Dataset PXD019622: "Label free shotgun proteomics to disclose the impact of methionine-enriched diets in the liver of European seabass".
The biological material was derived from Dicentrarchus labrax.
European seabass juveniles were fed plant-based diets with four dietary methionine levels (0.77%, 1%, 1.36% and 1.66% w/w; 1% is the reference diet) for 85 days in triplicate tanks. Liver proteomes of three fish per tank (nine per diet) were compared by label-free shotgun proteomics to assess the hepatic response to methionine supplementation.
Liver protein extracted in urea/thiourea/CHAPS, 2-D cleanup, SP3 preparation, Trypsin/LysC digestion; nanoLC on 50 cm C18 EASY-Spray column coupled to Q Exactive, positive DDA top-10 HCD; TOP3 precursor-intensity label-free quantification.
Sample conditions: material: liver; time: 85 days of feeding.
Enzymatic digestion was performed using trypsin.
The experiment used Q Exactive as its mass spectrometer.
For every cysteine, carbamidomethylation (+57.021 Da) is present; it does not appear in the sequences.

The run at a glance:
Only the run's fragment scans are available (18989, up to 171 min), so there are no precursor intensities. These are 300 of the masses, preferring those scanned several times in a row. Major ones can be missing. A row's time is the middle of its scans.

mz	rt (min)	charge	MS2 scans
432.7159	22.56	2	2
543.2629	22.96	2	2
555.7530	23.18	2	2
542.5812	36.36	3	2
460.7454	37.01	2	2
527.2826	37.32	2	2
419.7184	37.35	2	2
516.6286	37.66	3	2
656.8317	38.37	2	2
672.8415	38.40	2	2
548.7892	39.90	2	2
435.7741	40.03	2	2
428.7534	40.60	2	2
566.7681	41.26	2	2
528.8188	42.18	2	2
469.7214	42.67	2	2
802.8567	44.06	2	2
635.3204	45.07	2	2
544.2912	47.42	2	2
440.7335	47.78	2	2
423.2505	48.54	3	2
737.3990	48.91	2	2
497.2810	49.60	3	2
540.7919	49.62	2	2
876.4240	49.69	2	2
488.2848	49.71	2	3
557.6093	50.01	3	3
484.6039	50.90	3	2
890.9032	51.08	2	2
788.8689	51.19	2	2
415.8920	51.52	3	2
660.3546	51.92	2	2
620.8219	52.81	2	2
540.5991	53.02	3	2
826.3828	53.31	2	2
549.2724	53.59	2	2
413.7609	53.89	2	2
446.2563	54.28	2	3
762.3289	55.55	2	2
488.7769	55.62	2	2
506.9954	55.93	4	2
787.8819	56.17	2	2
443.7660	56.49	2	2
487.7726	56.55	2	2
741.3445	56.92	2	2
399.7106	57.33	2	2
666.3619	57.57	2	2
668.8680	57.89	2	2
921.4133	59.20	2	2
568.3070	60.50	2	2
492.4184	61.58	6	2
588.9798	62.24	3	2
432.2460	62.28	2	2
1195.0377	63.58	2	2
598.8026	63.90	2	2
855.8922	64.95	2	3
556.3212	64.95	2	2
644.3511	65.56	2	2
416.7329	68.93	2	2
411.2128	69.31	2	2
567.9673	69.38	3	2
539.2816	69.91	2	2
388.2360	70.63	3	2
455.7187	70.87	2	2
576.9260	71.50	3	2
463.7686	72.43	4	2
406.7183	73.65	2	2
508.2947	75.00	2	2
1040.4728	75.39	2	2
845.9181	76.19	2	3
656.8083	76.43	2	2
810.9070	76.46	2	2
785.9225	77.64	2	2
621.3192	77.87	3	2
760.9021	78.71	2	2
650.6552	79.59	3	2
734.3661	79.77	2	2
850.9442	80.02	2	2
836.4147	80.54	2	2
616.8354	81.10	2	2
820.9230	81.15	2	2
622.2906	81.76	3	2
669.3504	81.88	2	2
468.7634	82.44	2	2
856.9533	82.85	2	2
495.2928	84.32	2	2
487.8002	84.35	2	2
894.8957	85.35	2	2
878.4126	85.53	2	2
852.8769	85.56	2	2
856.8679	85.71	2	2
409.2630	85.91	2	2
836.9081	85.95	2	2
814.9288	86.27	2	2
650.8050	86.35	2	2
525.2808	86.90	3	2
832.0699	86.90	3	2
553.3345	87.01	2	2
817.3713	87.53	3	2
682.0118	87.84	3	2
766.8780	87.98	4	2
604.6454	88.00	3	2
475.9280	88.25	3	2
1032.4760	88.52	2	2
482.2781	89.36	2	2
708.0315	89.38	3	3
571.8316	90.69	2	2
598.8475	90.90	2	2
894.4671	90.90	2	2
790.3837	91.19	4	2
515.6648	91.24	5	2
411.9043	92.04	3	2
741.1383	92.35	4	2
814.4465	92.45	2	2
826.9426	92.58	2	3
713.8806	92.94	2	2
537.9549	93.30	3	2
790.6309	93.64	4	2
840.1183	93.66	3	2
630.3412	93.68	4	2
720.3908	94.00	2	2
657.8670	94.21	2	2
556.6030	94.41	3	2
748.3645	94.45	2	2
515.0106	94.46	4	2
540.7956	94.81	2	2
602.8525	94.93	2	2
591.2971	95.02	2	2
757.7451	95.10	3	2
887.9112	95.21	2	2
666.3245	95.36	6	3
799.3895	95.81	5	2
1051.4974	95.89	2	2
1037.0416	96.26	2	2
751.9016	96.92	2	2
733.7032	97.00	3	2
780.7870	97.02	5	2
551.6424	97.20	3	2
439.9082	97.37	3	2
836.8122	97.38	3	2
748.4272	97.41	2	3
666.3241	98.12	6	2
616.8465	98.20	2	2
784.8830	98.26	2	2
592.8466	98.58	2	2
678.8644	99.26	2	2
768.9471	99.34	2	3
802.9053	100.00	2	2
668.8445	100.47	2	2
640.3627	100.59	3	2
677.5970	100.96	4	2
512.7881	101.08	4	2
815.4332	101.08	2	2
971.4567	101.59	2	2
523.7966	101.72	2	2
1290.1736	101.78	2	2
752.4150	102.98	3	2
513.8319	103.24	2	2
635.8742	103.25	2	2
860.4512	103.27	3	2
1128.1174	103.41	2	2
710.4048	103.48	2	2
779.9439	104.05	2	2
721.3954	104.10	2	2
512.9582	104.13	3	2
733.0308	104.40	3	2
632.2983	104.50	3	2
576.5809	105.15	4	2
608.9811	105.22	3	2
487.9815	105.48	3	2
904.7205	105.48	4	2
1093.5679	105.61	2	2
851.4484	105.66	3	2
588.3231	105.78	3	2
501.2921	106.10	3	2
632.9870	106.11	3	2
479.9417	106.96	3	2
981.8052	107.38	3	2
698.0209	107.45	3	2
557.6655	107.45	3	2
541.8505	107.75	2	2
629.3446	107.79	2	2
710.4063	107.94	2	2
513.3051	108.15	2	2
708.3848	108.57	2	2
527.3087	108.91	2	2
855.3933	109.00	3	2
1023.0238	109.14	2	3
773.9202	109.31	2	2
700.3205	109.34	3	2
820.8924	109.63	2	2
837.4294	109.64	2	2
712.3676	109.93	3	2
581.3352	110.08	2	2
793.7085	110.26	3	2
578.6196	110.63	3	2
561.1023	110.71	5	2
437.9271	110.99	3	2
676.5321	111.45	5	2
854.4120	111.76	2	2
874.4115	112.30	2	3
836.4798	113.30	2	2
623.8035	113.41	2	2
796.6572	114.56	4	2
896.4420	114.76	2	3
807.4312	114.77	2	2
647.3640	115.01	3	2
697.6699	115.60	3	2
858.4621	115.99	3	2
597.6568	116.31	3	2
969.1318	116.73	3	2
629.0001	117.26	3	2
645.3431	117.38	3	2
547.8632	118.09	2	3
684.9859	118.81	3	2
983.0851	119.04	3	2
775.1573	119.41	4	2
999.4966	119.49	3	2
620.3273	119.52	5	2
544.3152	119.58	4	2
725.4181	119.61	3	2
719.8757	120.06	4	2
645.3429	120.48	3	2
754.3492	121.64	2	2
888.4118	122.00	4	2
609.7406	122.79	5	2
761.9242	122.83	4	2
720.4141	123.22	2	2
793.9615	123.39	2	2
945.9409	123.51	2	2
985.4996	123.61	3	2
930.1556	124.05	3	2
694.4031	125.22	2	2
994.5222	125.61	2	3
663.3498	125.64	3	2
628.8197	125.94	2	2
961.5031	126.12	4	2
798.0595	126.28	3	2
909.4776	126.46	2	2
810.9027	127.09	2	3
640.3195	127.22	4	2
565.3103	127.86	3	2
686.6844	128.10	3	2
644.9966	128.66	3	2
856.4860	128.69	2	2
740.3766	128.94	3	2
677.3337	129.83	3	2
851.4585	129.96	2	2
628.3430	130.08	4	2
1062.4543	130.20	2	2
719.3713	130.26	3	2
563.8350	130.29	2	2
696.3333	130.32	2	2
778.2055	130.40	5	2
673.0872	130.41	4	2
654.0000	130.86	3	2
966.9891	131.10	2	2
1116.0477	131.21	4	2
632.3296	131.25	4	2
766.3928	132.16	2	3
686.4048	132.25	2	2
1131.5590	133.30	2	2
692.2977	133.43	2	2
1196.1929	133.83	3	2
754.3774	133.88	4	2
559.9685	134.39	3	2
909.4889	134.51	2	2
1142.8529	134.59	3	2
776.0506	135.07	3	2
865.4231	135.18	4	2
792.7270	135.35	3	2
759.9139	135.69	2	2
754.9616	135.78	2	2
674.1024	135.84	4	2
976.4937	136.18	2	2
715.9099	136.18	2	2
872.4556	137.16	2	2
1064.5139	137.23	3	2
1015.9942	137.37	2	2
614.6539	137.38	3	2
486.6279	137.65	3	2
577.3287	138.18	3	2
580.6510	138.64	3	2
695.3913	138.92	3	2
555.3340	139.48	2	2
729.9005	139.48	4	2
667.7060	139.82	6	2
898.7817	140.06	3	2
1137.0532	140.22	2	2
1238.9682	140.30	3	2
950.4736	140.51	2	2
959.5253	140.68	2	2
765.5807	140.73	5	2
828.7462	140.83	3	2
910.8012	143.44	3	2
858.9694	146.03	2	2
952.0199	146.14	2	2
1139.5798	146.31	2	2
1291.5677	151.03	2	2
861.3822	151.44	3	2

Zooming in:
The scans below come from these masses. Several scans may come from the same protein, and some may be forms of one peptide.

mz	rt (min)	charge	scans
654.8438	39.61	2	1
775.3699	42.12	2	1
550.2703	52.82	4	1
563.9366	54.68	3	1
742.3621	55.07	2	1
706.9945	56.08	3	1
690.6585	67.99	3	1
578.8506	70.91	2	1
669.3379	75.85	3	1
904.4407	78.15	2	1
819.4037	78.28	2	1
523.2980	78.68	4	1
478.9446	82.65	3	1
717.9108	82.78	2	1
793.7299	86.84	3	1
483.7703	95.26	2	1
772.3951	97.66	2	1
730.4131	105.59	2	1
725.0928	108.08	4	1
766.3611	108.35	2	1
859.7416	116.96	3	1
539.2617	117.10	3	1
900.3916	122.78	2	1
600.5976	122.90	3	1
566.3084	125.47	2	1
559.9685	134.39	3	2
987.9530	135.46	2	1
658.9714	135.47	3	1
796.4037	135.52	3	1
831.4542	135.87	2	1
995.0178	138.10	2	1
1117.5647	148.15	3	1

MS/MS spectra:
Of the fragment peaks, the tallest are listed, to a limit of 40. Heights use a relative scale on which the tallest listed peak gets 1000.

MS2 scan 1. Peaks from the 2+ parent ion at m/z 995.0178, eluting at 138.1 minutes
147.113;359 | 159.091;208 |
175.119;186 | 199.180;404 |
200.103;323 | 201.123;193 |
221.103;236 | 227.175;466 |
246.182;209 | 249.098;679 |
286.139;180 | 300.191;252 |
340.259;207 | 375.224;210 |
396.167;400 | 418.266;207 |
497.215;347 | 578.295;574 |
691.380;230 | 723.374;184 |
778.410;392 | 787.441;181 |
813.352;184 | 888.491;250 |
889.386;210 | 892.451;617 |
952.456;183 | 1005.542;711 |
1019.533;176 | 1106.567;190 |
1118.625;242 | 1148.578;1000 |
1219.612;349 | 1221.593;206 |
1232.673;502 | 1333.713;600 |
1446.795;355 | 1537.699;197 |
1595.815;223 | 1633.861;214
Candidates, best first:
- IIILDEADSMTSAAQAALR (probable)
Protein: AAA+ ATPase domain-containing protein (A0A8P4KJJ6)
Peak assignments:
175.119	y1
199.180	a2
227.175	b2
340.259	b3
787.441	y8
888.491	y9
1019.533	y10
1106.567	y11
1221.593	y12

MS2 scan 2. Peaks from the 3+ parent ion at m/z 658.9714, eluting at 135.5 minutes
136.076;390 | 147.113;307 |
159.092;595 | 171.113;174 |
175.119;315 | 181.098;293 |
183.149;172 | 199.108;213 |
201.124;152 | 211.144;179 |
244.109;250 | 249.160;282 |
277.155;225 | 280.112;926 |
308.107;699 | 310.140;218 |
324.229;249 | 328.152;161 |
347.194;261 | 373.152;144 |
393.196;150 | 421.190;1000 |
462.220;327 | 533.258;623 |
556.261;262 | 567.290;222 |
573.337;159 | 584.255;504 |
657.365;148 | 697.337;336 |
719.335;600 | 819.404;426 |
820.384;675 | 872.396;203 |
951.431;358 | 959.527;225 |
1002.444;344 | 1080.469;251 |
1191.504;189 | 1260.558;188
Candidates, best first:
- CFIYIPTEMTWADAEK (confident)
Protein: C-lectin-B (CLB, C6ETM6)
Peak assignments:
136.076	Y immonium
147.113	y1
159.092	W immonium
171.113	PT-28 internal
181.098	PT-18 internal
183.149	IP-28 internal
199.108	PT internal
211.144	IP internal
249.160	IY-28 internal
277.155	IY internal
280.112	a2
308.107	b2
310.140	PTE-18 internal
328.152	PTE internal
347.194	y3
373.152	WAD internal
393.196	a3
421.190	b3
462.220	y4
533.258	y5
556.261	a4
584.255	b4
697.337	b5
719.335	y6
820.384	y7
951.431	y8
1080.469	y9
1260.558	y11-18

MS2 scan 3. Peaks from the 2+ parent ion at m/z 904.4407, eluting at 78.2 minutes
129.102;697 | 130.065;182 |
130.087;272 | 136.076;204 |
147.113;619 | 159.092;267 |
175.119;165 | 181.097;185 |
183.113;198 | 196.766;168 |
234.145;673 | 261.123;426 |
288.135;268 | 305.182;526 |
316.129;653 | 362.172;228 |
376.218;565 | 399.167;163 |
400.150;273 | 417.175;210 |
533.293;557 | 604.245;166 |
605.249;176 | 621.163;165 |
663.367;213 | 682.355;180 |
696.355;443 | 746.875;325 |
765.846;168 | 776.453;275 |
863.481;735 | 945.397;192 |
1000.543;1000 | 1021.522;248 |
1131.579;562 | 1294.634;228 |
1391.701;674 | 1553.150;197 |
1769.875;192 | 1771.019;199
Candidates, best first:
- WETPYMHSLSTVAASK (confident)
Protein: Guanidinoacetate N-methyltransferase (gamt, A0A8C4I4X9)
Peak assignments:
129.102	y1-18
130.087	y1-17
136.076	Y immonium
147.113	y1
159.092	W immonium
234.145	y2
261.123	PY internal
288.135	a2
305.182	y3
316.129	b2
362.172	TPY internal
376.218	y4
399.167	b3-18
417.175	b3
663.367	y7
696.355	y13^2
746.875	y14^2
776.453	y8
863.481	y9
945.397	b7
1000.543	y10
1131.579	y11
1294.634	y12
1391.701	y13

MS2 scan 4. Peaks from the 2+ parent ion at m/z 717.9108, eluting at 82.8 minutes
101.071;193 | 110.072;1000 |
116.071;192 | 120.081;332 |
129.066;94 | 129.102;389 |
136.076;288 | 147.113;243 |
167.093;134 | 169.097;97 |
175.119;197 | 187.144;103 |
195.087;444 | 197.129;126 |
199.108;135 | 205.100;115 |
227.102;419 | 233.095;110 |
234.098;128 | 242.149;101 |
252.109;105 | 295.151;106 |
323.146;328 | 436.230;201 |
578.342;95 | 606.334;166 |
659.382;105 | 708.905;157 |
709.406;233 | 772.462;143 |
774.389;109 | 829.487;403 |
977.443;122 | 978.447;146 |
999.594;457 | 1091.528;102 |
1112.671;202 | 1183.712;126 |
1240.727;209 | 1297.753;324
Candidates, best first:
- HGGALGLGLAALGTAR (confident)
Protein: 26S proteasome non-ATPase regulatory subunit 1 (psmd1, A0A8P4KFW8)
Peak assignments:
101.071	GA-28 internal
110.072	H immonium
129.066	GA internal
167.093	a2
175.119	y1
195.087	b2
234.098	b3-18
242.149	GAL internal
252.109	b3
295.151	a4
323.146	b4
436.230	b5
578.342	a7
606.334	b7
659.382	y7
708.905	prec-18^2
709.406	prec-18^2 isotope
772.462	y8
829.487	y9
999.594	y11
1112.671	y12
1183.712	y13
1240.727	y14
1297.753	y15

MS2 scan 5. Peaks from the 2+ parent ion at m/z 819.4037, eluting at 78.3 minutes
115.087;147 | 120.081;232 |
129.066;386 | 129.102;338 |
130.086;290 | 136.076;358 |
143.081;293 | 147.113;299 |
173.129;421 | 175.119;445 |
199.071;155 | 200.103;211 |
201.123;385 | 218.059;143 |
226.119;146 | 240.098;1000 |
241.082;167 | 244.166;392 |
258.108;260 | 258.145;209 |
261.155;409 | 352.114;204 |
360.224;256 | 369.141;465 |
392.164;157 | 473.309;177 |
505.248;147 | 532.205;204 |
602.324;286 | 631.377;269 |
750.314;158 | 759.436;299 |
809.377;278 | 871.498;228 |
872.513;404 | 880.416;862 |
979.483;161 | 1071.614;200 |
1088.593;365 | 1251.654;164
Candidates, best first:
- EQEYSEIQSALVNK (confident)
Protein: Iron-sulfur cluster co-chaperone protein HscB (hscb, A0A8C4GPP6)
Peak assignments:
129.102	y1-18
130.086	y1-17
136.076	Y immonium
147.113	y1
240.098	b2-18
241.082	b2-17
258.108	b2
261.155	y2
360.224	y3
369.141	b3-18
473.309	y4
532.205	b4-18
631.377	y6
759.436	y7
872.513	y8
1088.593	y10
1251.654	y11

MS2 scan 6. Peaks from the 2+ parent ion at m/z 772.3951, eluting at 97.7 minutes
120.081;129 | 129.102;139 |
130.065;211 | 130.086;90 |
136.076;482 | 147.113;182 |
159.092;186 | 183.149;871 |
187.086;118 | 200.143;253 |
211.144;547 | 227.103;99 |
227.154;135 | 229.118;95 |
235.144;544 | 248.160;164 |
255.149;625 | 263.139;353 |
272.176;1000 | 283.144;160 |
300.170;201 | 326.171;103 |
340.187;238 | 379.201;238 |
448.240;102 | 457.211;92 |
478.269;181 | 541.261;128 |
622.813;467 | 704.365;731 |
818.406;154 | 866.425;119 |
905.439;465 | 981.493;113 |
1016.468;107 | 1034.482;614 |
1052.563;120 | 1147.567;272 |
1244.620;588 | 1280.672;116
Candidates, best first:
- WLPLESNPEVMTK (confident)
Protein: Ubiquitin carboxyl-terminal hydrolase (uchl3, A0A8C4DZA0)
Peak assignments:
129.102	y1-18
130.086	y1-17
147.113	y1
159.092	W immonium
183.149	LP-28 internal
211.144	LP internal
227.103	PE internal
229.118	EV internal
248.160	y2
272.176	a2
300.170	b2
326.171	PEV internal
340.187	PLE internal
379.201	y3
457.211	PEVM internal
478.269	y4
541.261	PLESN internal
622.813	y11^2
704.365	y6
818.406	y7
905.439	y8
1016.468	y9-18
1034.482	y9
1147.567	y10
1244.620	y11

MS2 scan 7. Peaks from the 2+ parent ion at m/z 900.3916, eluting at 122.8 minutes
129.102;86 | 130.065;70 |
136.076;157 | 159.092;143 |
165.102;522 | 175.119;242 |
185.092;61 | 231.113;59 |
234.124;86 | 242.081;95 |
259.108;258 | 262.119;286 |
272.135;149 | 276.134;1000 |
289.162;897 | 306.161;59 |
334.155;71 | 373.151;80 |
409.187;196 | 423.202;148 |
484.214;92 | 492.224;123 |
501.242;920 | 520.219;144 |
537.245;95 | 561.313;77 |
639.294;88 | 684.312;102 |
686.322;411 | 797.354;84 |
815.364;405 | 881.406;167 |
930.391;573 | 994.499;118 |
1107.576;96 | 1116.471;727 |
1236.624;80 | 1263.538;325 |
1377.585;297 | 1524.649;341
Candidates, best first:
- FQFNFWDEGQPDNR (confident)
Protein: C-lectin-B (CLB, C6ETM6)
Peak assignments:
159.092	W immonium
175.119	y1
234.124	FN-28 internal
259.108	b2-17
262.119	FN internal
272.135	y2-17
276.134	b2
289.162	y2
306.161	FW-28 internal
334.155	FW internal
409.187	FNF internal
423.202	b3
484.214	y4-17
501.242	y4
520.219	b4-17
537.245	b4
684.312	b5
686.322	y6
797.354	y7-18
815.364	y7
930.391	y8
1116.471	y9
1263.538	y10
1377.585	y11
1524.649	y12

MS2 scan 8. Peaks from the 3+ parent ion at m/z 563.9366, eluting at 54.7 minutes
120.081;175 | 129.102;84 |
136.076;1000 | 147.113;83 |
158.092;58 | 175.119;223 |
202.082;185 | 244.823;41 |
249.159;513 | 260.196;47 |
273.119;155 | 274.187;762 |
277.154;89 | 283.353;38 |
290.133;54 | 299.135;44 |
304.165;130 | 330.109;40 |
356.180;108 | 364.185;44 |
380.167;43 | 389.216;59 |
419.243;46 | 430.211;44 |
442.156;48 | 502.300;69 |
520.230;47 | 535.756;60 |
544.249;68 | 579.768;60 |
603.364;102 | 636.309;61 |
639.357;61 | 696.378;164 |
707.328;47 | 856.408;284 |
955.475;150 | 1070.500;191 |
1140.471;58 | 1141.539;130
Candidates, best first:
- LYSNAADVCGHLDVR (confident)
Protein: Bifunctional coenzyme A synthase (COASY, E6ZHF6)
Peak assignments:
136.076	Y immonium
158.092	y1-17
175.119	y1
202.082	SN internal
249.159	a2
273.119	SNA internal
274.187	y2
277.154	b2
364.185	b3
389.216	y3
502.300	y4
535.756	y9^2
639.357	y5
696.378	y6
707.328	y13^2
856.408	y7
955.475	y8
1070.500	y9
1141.539	y10

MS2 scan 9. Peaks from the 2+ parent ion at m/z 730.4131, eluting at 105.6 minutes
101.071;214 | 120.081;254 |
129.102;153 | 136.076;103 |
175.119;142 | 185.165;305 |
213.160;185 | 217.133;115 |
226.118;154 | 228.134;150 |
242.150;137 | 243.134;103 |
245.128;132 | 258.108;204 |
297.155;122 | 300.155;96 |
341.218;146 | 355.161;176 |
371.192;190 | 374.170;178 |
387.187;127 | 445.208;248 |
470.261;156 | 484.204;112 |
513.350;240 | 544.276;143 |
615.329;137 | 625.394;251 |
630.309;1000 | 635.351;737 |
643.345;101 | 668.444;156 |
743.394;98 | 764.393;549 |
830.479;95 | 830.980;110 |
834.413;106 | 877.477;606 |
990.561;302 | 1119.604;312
Candidates, best first:
- VLQELIEPYSLR (confident)
Protein: Bifunctional coenzyme A synthase (COASY, E6ZHF6)
Peak assignments:
101.071	Q immonium
136.076	Y immonium
175.119	y1
185.165	a2
213.160	b2
242.150	LQ internal
243.134	EL internal
258.108	QE internal
341.218	b3
371.192	LQE internal
470.261	b4
615.329	y10-18^2
635.351	y5
764.393	y6
877.477	y7
990.561	y8
1119.604	y9

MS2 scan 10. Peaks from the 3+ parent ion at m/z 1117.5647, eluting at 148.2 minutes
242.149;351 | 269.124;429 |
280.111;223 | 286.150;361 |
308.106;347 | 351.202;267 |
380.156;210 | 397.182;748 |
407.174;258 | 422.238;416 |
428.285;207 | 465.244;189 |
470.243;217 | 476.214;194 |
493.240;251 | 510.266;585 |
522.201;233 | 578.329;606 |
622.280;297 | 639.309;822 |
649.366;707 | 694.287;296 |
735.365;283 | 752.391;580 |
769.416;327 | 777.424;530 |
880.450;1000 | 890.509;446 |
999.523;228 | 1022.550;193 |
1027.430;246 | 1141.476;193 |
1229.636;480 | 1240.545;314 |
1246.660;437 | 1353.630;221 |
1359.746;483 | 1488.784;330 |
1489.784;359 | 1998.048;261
Candidates, best first:
- CFVDTAFWGGVIPGNQLELQPMIQAGVAGFK (confident)
Protein: allantoinase (zgc:103559, A0A8P4GI96)
Peak assignments:
242.149	QL internal
269.124	PGN internal
280.111	a2
308.106	b2
351.202	y3
397.182	PGNQ internal
407.174	b3
422.238	y4
470.243	LQPM internal
510.266	PGNQL internal
522.201	b4
578.329	y6
639.309	PGNQLE internal
649.366	y7
694.287	b6
777.424	y8
890.509	y9
999.523	y19^2
1027.430	b8
1141.476	b10
1229.636	y12-17
1240.545	b11
1246.660	y12
1353.630	b12
1359.746	y13
1488.784	y14
1489.784	y14 isotope
1998.048	y19

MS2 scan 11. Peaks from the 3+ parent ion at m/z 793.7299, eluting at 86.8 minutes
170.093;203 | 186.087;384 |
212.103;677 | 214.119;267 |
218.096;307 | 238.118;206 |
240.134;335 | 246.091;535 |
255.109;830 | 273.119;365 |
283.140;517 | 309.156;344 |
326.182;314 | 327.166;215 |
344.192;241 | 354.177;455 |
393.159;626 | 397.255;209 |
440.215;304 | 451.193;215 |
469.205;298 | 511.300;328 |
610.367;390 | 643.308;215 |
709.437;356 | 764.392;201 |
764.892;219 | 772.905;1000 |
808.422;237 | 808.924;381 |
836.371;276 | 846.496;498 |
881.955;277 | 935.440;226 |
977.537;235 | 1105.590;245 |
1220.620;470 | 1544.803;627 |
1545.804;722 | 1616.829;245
Candidates, best first:
- GGASVNMFAPNIDQMHVVNHLK (confident)
Protein: Zgc:162944 (zgc:162944, A0A8P4FWI3)
Peak assignments:
186.087	b3
212.103	PN internal
214.119	VN internal
218.096	NM-28 internal
246.091	NM internal
255.109	b4-18
273.119	b4
283.140	APN internal
354.177	b5-18
393.159	NMF internal
397.255	y3
440.215	PNID internal
469.205	b6-17
511.300	y4
610.367	y5
709.437	y6
764.392	y13-17^2
764.892	y13-17^2 isotope
772.905	y13^2
808.422	y14^2
808.924	y14^2 isotope
846.496	y7
881.955	y15^2
977.537	y8
1105.590	y9
1220.620	y10
1544.803	y13
1545.804	y13 isotope

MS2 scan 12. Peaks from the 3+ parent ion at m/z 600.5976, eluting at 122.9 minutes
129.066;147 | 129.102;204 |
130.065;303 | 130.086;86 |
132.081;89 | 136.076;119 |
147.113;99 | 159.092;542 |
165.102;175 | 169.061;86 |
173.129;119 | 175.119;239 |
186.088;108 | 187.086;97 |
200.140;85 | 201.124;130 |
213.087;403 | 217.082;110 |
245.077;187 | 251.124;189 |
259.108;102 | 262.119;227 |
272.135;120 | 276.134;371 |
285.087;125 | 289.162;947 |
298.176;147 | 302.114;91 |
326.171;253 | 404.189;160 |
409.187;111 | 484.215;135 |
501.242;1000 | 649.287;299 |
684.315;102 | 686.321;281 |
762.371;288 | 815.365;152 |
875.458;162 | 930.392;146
Same neutral mass as scan 7, in a different charge state and at about the same time. Recurring here: scan 7's b2, b5, y1, y2, y4, y6, y7 and y8.
Candidates, best first:
- FQFNFWDEGQPDNR (confident)
Protein: C-lectin-B (CLB, C6ETM6)
Peak assignments:
159.092	W immonium
175.119	y1
186.088	GQ internal
213.087	PD internal
217.082	DE-28 internal
245.077	DE internal
251.124	y4^2
259.108	b2-17
262.119	FN internal
272.135	y2-17
276.134	b2
289.162	y2
302.114	WD internal
404.189	y3
409.187	FNF internal
484.215	y4-17
501.242	y4
684.315	b5
686.321	y6
815.365	y7
930.392	y8

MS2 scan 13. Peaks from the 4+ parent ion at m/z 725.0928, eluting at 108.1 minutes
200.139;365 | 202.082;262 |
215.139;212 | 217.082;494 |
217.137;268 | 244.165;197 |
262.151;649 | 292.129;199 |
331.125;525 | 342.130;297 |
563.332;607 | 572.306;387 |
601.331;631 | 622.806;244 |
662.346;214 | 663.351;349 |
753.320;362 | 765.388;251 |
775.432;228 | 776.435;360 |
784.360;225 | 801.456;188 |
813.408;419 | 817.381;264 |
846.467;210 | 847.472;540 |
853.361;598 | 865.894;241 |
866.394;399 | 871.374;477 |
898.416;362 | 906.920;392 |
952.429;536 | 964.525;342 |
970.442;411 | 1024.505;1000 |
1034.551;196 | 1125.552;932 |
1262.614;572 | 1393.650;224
Candidates, best first:
- NSVCHTATVIANSFMHTGTTSDQFLR via the M+2 peak (probable)
Protein: 26S proteasome non-ATPase regulatory subunit 1 (psmd1, A0A8P4KFW8)
Peak assignments:
202.082	b2
331.125	SDQ internal
563.332	y4
622.806	y11-18^2
765.388	y6
817.381	b15^2
853.361	b8-18
871.374	b8
898.416	y16-17^2
906.920	y16^2
952.429	b9-18
970.442	b9
1024.505	y9
1125.552	y10
1262.614	y11
1393.650	y12

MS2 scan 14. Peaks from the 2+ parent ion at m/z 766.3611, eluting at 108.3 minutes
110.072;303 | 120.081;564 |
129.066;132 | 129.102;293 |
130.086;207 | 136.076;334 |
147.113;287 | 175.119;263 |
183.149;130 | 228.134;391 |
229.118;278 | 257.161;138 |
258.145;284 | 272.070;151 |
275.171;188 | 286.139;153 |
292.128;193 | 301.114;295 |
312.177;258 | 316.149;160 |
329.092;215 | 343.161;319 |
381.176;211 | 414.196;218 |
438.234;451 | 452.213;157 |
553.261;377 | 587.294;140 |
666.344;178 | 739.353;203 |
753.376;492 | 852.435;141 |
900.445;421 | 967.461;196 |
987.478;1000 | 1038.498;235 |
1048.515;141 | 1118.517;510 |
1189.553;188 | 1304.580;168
Candidates, best first:
- GGLDAMSFSLDYQK (confident)
Protein: Ferritin (zgc:56095, A0A8P4GIV7)
Peak assignments:
120.081	F immonium
129.102	y1-18
130.086	y1-17
136.076	Y immonium
147.113	y1
228.134	b3
229.118	LD internal
257.161	y2-18
258.145	y2-17
275.171	y2
286.139	GLD internal
292.128	YQ internal
316.149	SLD internal
343.161	b4
414.196	b5
438.234	y3
553.261	y4
666.344	y5
753.376	y6
900.445	y7
987.478	y8
1118.517	y9
1189.553	y10
1304.580	y11

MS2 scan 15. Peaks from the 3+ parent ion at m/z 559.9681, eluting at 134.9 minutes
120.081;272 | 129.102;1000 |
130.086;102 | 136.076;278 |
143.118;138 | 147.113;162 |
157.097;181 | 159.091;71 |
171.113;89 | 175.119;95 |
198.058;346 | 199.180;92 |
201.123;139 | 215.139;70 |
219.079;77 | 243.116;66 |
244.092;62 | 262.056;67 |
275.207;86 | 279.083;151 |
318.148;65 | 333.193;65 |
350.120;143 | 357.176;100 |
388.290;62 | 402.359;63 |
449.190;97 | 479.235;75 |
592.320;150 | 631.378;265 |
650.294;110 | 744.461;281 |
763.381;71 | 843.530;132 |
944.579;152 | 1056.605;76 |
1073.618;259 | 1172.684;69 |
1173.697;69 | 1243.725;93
Candidates, best first:
- GVMM(+15.99)AVETVINELKK (possible)
- GVM(+15.99)MAVETVINELKK (possible)
Positional isomers that this scan does not fully resolve.
Protein: 60 kDa heat shock protein, mitochondrial (hspd1, A0A8P4KN40)
Peak assignments (best match):
129.102	a2
130.086	y1-17
143.118	AV-28 internal
147.113	y1
157.097	b2
171.113	AV internal
201.123	TV internal
219.079	M(+15.99)A internal
244.092	NE internal
275.207	y2
279.083	MM(+15.99) internal
318.148	M(+15.99)AV internal
350.120	MM(+15.99)A internal
357.176	INE internal
388.290	y3
449.190	VMM(+15.99)A internal
631.378	y5
744.461	y6
843.530	y7
944.579	y8
1073.618	y9
1172.684	y10
1173.697	y10 isotope
1243.725	y11

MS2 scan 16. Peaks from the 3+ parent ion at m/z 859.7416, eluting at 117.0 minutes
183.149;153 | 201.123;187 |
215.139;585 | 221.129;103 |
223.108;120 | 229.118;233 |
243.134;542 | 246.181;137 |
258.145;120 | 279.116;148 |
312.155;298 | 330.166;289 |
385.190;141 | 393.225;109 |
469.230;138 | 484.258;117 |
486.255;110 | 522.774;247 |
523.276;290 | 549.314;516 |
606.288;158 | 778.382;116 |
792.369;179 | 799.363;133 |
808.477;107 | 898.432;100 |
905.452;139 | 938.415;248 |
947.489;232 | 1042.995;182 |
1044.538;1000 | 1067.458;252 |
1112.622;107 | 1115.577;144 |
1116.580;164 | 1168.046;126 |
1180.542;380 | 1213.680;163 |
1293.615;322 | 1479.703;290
Candidates, best first:
- IESYPIEEHWIIECNDGVFAR (confident)
Protein: Guanidinoacetate N-methyltransferase (gamt, A0A8C4I4X9)
Peak assignments:
215.139	a2
243.134	b2
312.155	b3-18
330.166	b3
393.225	y3
469.230	PIEE internal
549.314	y5
606.288	PIEEH internal
778.382	y7
792.369	PIEEHW internal
938.415	y8
1042.995	y17^2
1067.458	y9
1168.046	y19^2
1180.542	y10
1293.615	y11
1479.703	y12
Likely interfering peptide: VETGVLKPGMVVTFAPPCLTTEVK (3+, m/z 858.46): b2 229.118, y2 246.181, b5 486.255, y8 947.489, y9 1044.538, y10 1115.577

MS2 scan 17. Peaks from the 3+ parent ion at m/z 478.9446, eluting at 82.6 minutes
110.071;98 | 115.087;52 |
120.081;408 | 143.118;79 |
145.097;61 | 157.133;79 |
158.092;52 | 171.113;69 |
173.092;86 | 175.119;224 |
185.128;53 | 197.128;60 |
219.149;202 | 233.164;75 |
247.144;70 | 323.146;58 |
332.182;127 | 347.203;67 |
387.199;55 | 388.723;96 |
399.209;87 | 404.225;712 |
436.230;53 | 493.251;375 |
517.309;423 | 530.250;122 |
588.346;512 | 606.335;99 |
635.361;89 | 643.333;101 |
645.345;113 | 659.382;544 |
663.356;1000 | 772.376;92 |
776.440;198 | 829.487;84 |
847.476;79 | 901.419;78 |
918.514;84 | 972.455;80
The same neutral mass as scan 4, in a different charge state and at about the same time. Shared peaks include scan 4's b4, b5, b7, y1, y7 and y9.
Candidates, best first:
- HGGALGLGLAALGTAR (confident)
Protein: 26S proteasome non-ATPase regulatory subunit 1 (psmd1, A0A8P4KFW8)
Peak assignments:
110.071	H immonium
143.118	LG-28 internal
145.097	TA-28 internal
157.133	AL-28 internal
158.092	y1-17
171.113	LG internal
173.092	TA internal
175.119	y1
185.128	AL internal
323.146	b4
332.182	b8^2
347.203	y3
387.199	y4-17
388.723	b9^2
404.225	y4
436.230	b5
493.251	b6
517.309	y5
588.346	y6
606.335	b7
635.361	a8
645.345	b8-18
659.382	y7
663.356	b8
776.440	b9
829.487	y9
847.476	b10
918.514	b11

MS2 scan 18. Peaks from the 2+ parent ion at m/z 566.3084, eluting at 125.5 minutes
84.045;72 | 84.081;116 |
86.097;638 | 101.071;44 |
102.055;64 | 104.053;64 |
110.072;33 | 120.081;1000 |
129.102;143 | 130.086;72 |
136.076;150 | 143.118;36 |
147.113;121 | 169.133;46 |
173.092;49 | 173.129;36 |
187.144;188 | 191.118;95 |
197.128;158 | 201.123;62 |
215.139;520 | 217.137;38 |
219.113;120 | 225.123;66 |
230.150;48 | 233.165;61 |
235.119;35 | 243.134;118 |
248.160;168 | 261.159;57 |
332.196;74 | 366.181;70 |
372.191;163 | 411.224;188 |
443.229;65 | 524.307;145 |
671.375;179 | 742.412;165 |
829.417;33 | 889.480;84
Candidates, best first:
- ELFAFLYTK (confident)
Protein: Uridylate-specific endoribonuclease (endou, A0A8C4DHF6)
Peak assignments:
84.045	E-18 immonium
84.081	K-17 immonium
86.097	L/I immonium
102.055	a1
120.081	F immonium
129.102	y1-18
130.086	y1-17
136.076	Y immonium
147.113	y1
191.118	FA-28 internal
215.139	a2
219.113	FA internal
225.123	b2-18
230.150	y2-18
233.165	LF-28 internal
243.134	b2
248.160	y2
261.159	LF internal
332.196	LFA internal
366.181	FAF internal
372.191	b3-18
411.224	y3
443.229	b4-18
524.307	y4
671.375	y5
742.412	y6
889.480	y7

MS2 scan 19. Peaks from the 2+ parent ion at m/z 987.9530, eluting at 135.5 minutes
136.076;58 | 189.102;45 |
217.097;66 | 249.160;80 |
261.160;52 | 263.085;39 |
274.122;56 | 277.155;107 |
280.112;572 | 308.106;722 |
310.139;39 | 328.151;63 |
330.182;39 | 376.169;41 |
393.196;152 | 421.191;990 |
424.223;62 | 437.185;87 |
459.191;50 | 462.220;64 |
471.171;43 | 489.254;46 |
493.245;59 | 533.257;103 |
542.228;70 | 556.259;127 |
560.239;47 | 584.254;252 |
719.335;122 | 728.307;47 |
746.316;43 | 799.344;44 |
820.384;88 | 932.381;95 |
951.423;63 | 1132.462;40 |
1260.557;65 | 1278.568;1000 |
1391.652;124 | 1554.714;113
Same neutral mass as scan 2, in a different charge state and at about the same time. Recurring here: that scan's b2, b3, b4, y4, y5, y6, y7 and y8.
Candidates, best first:
- CFIYIPTEMTWADAEK (confident)
Protein: C-lectin-B (CLB, C6ETM6)
Peak assignments:
136.076	Y immonium
249.160	IY-28 internal
261.160	FI internal
277.155	IY internal
280.112	a2
308.106	b2
310.139	PTE-18 internal
328.151	PTE internal
393.196	a3
421.191	b3
424.223	FIY internal
459.191	PTEM internal
462.220	y4
533.257	y5
556.259	a4
560.239	PTEMT internal
584.254	b4
719.335	y6
746.316	PTEMTW internal
820.384	y7
951.423	y8
1260.557	y11-18
1278.568	y11
1391.652	y12
1554.714	y13

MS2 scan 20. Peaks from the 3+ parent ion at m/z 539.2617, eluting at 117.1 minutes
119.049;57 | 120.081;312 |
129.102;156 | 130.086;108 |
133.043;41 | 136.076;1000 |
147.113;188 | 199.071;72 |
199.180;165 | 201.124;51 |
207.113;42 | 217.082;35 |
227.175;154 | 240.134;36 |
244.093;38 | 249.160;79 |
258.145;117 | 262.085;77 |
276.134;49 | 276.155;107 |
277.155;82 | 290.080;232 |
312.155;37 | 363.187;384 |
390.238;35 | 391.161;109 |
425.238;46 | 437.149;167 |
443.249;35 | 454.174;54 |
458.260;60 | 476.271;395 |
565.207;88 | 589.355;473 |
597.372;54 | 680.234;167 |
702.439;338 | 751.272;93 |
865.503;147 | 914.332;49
Candidates, best first:
- CEFQDAYLLLSEK (confident)
Protein: 60 kDa heat shock protein, mitochondrial (hspd1, A0A8P4KN40)
Peak assignments:
120.081	F immonium
129.102	y1-18
130.086	y1-17
133.043	a1
136.076	Y immonium
147.113	y1
199.071	SE-18 internal
199.180	LL-28 internal
201.124	LS internal
217.082	SE internal
227.175	LL internal
244.093	QD internal
249.160	YL-28 internal
258.145	y2-18
262.085	a2
276.134	FQ internal
276.155	y2
277.155	YL internal
290.080	b2
363.187	y3
390.238	YLL internal
391.161	FQD internal
437.149	b3
443.249	LLSE internal
458.260	y4-18
476.271	y4
565.207	b4
589.355	y5
680.234	b5
702.439	y6
751.272	b6
865.503	y7
914.332	b7

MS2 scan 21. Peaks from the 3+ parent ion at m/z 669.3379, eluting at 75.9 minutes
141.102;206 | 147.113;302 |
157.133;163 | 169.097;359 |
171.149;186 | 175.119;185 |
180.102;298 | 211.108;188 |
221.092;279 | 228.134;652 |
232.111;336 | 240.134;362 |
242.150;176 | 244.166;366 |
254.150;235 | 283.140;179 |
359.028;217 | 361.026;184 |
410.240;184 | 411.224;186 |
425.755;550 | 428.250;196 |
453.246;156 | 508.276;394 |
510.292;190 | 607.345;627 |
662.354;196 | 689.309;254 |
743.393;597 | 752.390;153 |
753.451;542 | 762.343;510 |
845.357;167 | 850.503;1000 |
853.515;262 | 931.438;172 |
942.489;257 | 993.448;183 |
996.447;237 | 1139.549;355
Candidates, best first:
- SNCKPSTFAYPPALEVPK (probable)
Protein: 26S proteasome non-ATPase regulatory subunit 1 (psmd1, A0A8P4KFW8)
Peak assignments:
147.113	y1
244.166	y2
411.224	PALE internal
425.755	y8^2
508.276	PPALE internal
510.292	PALEV internal
607.345	PPALEV internal
753.451	y7
850.503	y8
993.448	b9

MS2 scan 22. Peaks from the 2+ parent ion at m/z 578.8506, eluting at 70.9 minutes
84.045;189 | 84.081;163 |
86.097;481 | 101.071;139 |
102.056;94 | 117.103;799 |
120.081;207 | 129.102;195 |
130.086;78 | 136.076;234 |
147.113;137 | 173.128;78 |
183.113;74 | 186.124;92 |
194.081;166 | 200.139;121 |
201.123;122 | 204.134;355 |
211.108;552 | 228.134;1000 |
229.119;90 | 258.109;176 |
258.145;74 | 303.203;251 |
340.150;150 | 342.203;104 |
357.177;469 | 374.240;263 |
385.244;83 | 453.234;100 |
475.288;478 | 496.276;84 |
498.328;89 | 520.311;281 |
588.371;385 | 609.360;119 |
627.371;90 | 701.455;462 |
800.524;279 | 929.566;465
Candidates, best first:
- VQEVLLTAVGK (confident)
Protein: Hypoxia up-regulated protein 1 (hyou1, A0A8C4DSY5)
Peak assignments:
84.045	E-18 immonium
84.081	K-17 immonium
86.097	L/I immonium
101.071	Q immonium
102.056	E immonium
129.102	y1-18
130.086	y1-17
147.113	y1
186.124	y2-18
200.139	a2
201.123	EV-28 internal
204.134	y2
211.108	b2-17
228.134	b2
229.119	EV internal
258.109	QE internal
303.203	y3
340.150	b3-17
342.203	EVL internal
357.177	b3
374.240	y4
385.244	LTAV internal
475.288	y5
520.311	y10-18^2
588.371	y6
701.455	y7
800.524	y8
929.566	y9

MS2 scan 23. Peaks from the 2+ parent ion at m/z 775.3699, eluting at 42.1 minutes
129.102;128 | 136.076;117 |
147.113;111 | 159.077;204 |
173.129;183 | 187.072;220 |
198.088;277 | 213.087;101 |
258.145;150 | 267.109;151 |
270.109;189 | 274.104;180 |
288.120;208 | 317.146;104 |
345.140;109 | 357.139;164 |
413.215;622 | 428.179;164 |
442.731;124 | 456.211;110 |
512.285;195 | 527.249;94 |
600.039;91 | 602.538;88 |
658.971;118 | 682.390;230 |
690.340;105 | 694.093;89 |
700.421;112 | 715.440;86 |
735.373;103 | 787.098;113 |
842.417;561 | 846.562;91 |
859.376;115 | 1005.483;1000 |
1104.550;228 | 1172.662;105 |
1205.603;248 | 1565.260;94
Candidates, best first:
- ASGETVYCGLVHEK (confident)
Protein: 60S ribosomal protein L18a (rpl18a, A0A8C4DVC3)
Peak assignments:
129.102	y1-18
136.076	Y immonium
147.113	y1
159.077	b2
187.072	GE internal
198.088	b3-18
258.145	y2-18
267.109	HE internal
270.109	GET-18 internal
274.104	SGE internal
288.120	GET internal
317.146	a4
345.140	b4
413.215	y3
428.179	b5-18
512.285	y4
527.249	b6-18
682.390	y6
842.417	y7
1005.483	y8
1104.550	y9
1205.603	y10

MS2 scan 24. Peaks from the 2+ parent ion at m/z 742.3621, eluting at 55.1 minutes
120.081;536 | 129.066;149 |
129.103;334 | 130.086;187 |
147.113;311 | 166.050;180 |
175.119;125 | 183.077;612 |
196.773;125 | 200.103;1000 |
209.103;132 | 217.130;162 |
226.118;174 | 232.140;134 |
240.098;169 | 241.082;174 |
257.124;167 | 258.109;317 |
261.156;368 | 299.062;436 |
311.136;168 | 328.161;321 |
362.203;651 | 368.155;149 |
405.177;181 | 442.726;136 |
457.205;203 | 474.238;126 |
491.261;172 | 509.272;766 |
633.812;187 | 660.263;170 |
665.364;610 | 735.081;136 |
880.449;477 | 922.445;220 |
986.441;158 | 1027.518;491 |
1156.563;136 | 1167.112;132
Candidates, best first:
- AQQEFSQGVFTNK (confident)
Protein: Secretory carrier-associated membrane protein (scamp2, A0A8P4KCK7)
Peak assignments:
120.081	F immonium
129.103	y1-18
130.086	y1-17
147.113	y1
183.077	b2-17
200.103	b2
240.098	QE-18 internal
257.124	QQ internal
258.109	QE internal
261.156	y2
311.136	b3-17
328.161	b3
362.203	y3
405.177	QEF internal
457.205	b4
491.261	y4-18
509.272	y4
633.812	y11-18^2
665.364	y6
880.449	y8
1027.518	y9
1156.563	y10

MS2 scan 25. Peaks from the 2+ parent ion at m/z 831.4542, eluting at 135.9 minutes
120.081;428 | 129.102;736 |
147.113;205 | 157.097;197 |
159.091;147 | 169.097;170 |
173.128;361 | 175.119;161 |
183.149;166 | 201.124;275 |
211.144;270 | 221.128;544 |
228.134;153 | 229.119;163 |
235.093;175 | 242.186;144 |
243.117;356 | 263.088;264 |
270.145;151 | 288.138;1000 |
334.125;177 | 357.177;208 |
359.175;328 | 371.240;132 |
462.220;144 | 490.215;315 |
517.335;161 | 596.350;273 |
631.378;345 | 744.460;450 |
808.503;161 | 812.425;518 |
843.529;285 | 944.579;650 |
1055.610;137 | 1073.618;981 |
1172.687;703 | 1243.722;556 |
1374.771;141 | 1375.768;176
Candidates, best first:
- GVMMAVETVINELKK (confident)
Protein: 60 kDa heat shock protein, mitochondrial (hspd1, A0A8P4KN40)
Peak assignments:
129.102	a2
147.113	y1
157.097	b2
173.128	TV-28 internal
201.124	TV internal
228.134	IN internal
229.119	VE internal
235.093	MM-28 internal
242.186	LK internal
263.088	MM internal
288.138	b3
334.125	MMA internal
357.177	INE internal
462.220	a5
490.215	b5
517.335	y4
631.378	y5
744.460	y6
843.529	y7
944.579	y8
1055.610	y9-18
1073.618	y9
1172.687	y10
1243.722	y11
1374.771	y12
1375.768	y12 isotope

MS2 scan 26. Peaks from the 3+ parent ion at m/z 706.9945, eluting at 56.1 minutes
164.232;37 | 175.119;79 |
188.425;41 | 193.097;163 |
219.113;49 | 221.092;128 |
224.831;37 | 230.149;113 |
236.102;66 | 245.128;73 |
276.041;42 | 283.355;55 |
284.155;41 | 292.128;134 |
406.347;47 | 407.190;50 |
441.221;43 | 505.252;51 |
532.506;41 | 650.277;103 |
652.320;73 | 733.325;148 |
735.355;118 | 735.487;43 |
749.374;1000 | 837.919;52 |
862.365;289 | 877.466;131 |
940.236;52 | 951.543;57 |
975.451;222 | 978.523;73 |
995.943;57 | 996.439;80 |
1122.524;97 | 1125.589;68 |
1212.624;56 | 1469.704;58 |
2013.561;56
Candidates, best first:
- KYDDQPCSFTKPFVCAR (confident)
Protein: C-lectin-B (CLB, C6ETM6)
Peak assignments:
175.119	y1
230.149	TK internal
245.128	PF internal
407.190	b3
505.252	y4
650.277	b5
652.320	y5
735.355	y12^2
749.374	y6
877.466	y7
978.523	y8
995.943	y16^2
996.439	y16^2 isotope
1125.589	y9
1212.624	y10
1469.704	y12

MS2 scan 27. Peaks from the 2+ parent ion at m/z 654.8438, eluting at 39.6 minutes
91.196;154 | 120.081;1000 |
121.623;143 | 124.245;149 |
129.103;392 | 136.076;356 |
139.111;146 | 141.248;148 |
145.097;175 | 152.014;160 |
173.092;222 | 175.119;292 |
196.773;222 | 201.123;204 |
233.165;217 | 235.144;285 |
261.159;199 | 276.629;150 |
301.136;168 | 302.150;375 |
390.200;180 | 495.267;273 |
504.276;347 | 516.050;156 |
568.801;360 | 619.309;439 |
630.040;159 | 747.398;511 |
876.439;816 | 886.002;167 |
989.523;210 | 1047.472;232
Candidates, best first:
- ATFLEKDESIR (confident)
Protein: Ubiquitin carboxyl-terminal hydrolase (uchl3, A0A8C4DZA0)
Peak assignments:
120.081	F immonium
145.097	a2
173.092	b2
175.119	y1
201.123	SI internal
233.165	FL-28 internal
261.159	FL internal
302.150	b3-18
390.200	FLE internal
495.267	y8^2
504.276	y4
568.801	y9^2
619.309	y5
747.398	y6
876.439	y7
989.523	y8

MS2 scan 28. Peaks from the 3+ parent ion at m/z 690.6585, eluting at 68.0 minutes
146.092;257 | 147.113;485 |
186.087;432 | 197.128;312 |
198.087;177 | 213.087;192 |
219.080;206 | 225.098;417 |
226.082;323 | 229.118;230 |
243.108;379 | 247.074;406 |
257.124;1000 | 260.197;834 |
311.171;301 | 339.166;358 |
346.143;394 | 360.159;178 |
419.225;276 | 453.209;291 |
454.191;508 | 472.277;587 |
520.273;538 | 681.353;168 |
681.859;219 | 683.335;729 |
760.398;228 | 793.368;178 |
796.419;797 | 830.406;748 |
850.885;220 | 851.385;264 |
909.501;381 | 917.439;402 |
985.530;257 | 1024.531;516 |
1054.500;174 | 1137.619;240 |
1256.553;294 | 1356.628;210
Candidates, best first:
- AGQIDMVVSDHSPCTPDLK (confident)
Protein: allantoinase (zgc:103559, A0A8P4GI96)
Peak assignments:
147.113	y1
257.124	b3
260.197	y2
346.143	DMV internal
360.159	IDM internal
472.277	y4
793.368	y14^2
830.406	y7
850.885	y15^2
851.385	y15^2 isotope
917.439	y8
1054.500	y9
1256.553	y11
Likely interfering peptide: QNIDILYTGSQK (2+, m/z 690.36): b2 243.108, y4 419.225, y5 520.273, y6 683.335, y7 796.419, y8 909.501, y9 1024.531, y10 1137.619

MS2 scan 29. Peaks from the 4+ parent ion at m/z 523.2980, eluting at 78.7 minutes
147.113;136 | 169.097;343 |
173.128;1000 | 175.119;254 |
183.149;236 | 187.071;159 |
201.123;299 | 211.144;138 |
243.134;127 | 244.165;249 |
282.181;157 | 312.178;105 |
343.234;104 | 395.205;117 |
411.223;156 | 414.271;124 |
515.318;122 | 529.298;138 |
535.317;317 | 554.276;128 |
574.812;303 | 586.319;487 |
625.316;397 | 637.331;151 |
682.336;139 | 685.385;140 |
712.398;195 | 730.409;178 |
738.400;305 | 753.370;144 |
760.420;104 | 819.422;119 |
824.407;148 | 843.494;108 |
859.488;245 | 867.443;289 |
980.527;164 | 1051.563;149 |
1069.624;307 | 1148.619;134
Candidates, best first:
- KISSVQSIVPALEIANQHR (confident)
Protein: 60 kDa heat shock protein, mitochondrial (hspd1, A0A8P4KN40)
Peak assignments:
175.119	y1
282.181	PAL internal
312.178	y2
411.223	PALE internal
515.318	b5
554.276	y4
574.812	y10^2
625.316	y5
712.398	b7-18
730.409	b7
738.400	y6
843.494	b8
867.443	y7
980.527	y8
1051.563	y9
1148.619	y10

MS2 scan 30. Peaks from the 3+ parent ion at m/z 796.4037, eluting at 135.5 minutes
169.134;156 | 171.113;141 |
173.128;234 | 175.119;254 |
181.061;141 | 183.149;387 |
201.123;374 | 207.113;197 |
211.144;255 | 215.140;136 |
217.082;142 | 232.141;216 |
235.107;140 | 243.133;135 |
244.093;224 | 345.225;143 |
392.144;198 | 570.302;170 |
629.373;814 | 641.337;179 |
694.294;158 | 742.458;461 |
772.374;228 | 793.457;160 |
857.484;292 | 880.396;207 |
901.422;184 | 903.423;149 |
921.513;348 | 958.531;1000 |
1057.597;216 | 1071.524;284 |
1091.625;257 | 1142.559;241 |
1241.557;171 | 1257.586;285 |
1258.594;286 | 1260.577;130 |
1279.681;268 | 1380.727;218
Candidates, best first:
- EGGFSPHVSPYTAVTDLGNLLGR (probable)
Protein: Arginine-hydroxylase NDUFAF5, mitochondrial (A0A8P4GRW8)
Peak assignments:
171.113	AV internal
173.128	VT-28 internal
175.119	y1
201.123	VT internal
217.082	TD internal
232.141	y2
244.093	b3
345.225	y3
629.373	y6
694.294	b7-18
742.458	y7
857.484	y8
880.396	b9-18
958.531	y9
1057.597	y10
1241.557	b12-18
Likely interfering peptide: FSQDFDEFLDAGIEMAGHTQK (3+, m/z 796.03): b2 235.107, y5 570.302, y6 641.337, y7 772.374, y8 901.422, y10 1071.524, y11 1142.559, y12 1257.586

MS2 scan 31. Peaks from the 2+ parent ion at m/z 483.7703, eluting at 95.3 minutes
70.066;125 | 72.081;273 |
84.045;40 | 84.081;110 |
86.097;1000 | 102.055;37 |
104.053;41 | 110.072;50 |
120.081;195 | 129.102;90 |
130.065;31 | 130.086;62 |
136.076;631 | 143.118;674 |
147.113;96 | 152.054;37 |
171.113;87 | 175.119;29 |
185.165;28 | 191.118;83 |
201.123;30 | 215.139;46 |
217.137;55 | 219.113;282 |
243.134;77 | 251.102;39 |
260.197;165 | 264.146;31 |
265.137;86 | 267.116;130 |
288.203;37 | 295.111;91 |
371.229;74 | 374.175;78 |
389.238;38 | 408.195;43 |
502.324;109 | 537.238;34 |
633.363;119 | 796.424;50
Candidates, best first:
- GLYMLELK (confident)
Protein: Iron-sulfur cluster co-chaperone protein HscB (hscb, A0A8C4GPP6)
Peak assignments:
84.045	E-18 immonium
84.081	K-17 immonium
86.097	L/I immonium
102.055	E immonium
104.053	M immonium
129.102	y1-18
130.086	y1-17
136.076	Y immonium
143.118	a2
147.113	y1
171.113	b2
215.139	LE-28 internal
243.134	LE internal
260.197	y2
267.116	YM-28 internal
295.111	YM internal
371.229	y3-18
374.175	MLE internal
389.238	y3
408.195	LYM internal
502.324	y4
537.238	YMLE internal
633.363	y5
796.424	y6

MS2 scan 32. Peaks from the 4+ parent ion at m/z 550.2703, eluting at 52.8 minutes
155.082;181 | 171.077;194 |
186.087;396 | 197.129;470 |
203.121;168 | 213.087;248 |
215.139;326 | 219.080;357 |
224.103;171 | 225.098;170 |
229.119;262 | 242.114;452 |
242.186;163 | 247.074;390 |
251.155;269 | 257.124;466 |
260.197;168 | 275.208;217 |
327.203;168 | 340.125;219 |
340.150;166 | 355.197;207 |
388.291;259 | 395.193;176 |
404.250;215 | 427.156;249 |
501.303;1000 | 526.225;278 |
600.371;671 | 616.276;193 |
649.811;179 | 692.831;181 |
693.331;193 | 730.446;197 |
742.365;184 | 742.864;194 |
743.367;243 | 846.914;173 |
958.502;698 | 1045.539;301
Relative to scan 28, this peptide measures about 128.10 Da heavier. The peaks in common include that scan's b3. Moved by the same mass: scan 28's y1 to 275.208 (y2 here), y2 to 388.291 (y3 here), y4 to 600.371 (y5 here), y7 to 958.502 (y8 here), y8 to 1045.539 (y9 here).
Candidates, best first:
- AGQIDMVVSDHSPCTPDLKK (probable)
Protein: allantoinase (zgc:103559, A0A8P4GI96)
Peak assignments:
257.124	b3
275.208	y2
340.125	SDH internal
388.291	y3
427.156	SDHS internal
600.371	y5
616.276	b6
692.831	y12^2
693.331	y12^2 isotope
742.365	y13^2
742.864	y13^2 isotope
743.367	y13^2 2nd isotope
958.502	y8
1045.539	y9

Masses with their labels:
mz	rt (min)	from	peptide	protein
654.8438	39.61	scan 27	ATFLEKDESIR	uchl3
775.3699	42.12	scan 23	ASGETVYCGLVHEK	rpl18a
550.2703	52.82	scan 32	AGQIDMVVSDHSPCTPDLKK	allantoinase (A0A8P4GI96)
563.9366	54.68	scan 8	LYSNAADVCGHLDVR	COASY
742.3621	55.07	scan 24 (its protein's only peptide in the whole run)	AQQEFSQGVFTNK	scamp2 (rests on one peptide)
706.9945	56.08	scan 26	KYDDQPCSFTKPFVCAR	CLB
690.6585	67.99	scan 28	AGQIDMVVSDHSPCTPDLK	allantoinase (A0A8P4GI96)
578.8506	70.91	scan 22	VQEVLLTAVGK	hyou1
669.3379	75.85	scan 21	SNCKPSTFAYPPALEVPK	psmd1
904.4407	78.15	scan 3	WETPYMHSLSTVAASK	gamt
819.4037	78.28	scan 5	EQEYSEIQSALVNK	hscb
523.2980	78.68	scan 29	KISSVQSIVPALEIANQHR	hspd1
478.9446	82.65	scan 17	HGGALGLGLAALGTAR	psmd1
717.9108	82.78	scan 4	HGGALGLGLAALGTAR	psmd1
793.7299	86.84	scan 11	GGASVNMFAPNIDQMHVVNHLK	Zgc:162944 (A0A8P4FWI3)
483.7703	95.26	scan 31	GLYMLELK	hscb
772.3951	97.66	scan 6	WLPLESNPEVMTK	uchl3
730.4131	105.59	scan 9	VLQELIEPYSLR	COASY
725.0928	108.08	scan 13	NSVCHTATVIANSFMHTGTTSDQFLR via the M+2 peak	psmd1
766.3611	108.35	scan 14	GGLDAMSFSLDYQK	Ferritin (A0A8P4GIV7)
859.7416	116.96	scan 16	IESYPIEEHWIIECNDGVFAR	gamt
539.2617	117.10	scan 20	CEFQDAYLLLSEK	hspd1
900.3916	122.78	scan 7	FQFNFWDEGQPDNR	CLB
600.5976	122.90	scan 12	FQFNFWDEGQPDNR	CLB
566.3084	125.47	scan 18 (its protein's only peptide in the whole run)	ELFAFLYTK	endou (rests on one peptide)
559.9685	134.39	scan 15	GVMM(+15.99)AVETVINELKK (site uncertain)	hspd1
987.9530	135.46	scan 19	CFIYIPTEMTWADAEK	CLB
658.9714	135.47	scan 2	CFIYIPTEMTWADAEK	CLB
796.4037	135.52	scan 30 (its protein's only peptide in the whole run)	EGGFSPHVSPYTAVTDLGNLLGR	Arginine-hydroxylase NDUFAF5, mitochondrial (A0A8P4GRW8) (rests on one peptide)
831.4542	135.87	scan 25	GVMMAVETVINELKK	hspd1
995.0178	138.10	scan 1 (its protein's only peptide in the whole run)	IIILDEADSMTSAAQAALR	AAA+ ATPase domain-containing protein (A0A8P4KJJ6) (rests on one peptide)
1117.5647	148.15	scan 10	CFVDTAFWGGVIPGNQLELQPMIQAGVAGFK	allantoinase (A0A8P4GI96)

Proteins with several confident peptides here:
- Scans 2, 7, 12, 19 and 26: 3 peptides of C-lectin-B (CLB, C6ETM6). These scans cover residues 55-70, 126-139 and 154-170 of its 172 residues.
- Scans 3 and 16: 2 peptides of Guanidinoacetate N-methyltransferase (gamt, A0A8C4I4X9). These scans cover residues 44-59 and 77-97 of its 235 residues.
- Scans 4, 13, 17 and 21: 3 peptides of 26S proteasome non-ATPase regulatory subunit 1 (psmd1, A0A8P4KFW8). These scans cover residues 363-388, 476-491 and 805-822 of its 977 residues.
- Scans 5 and 31: 2 peptides of Iron-sulfur cluster co-chaperone protein HscB (hscb, A0A8C4GPP6). These scans cover residues 154-167 and 179-186 of its 277 residues.
- Scans 6 and 27: 2 peptides of Ubiquitin carboxyl-terminal hydrolase (uchl3, A0A8C4DZA0). These scans cover residues 6-18 and 135-145 of its 232 residues.
- Scans 8 and 9: 2 peptides of Bifunctional coenzyme A synthase (COASY, E6ZHF6). These scans cover residues 71-85 and 232-243 of its 560 residues.
- Scans 10, 28 and 32: 3 peptides of allantoinase (zgc:103559, A0A8P4GI96). These scans cover residues 123-153 and 305-324 of its 452 residues.
- Scans 15, 20, 25 and 29: 3 peptides of 60 kDa heat shock protein, mitochondrial (hspd1, A0A8P4KN40). These scans cover residues 143-157 and 237-268 of its 579 residues.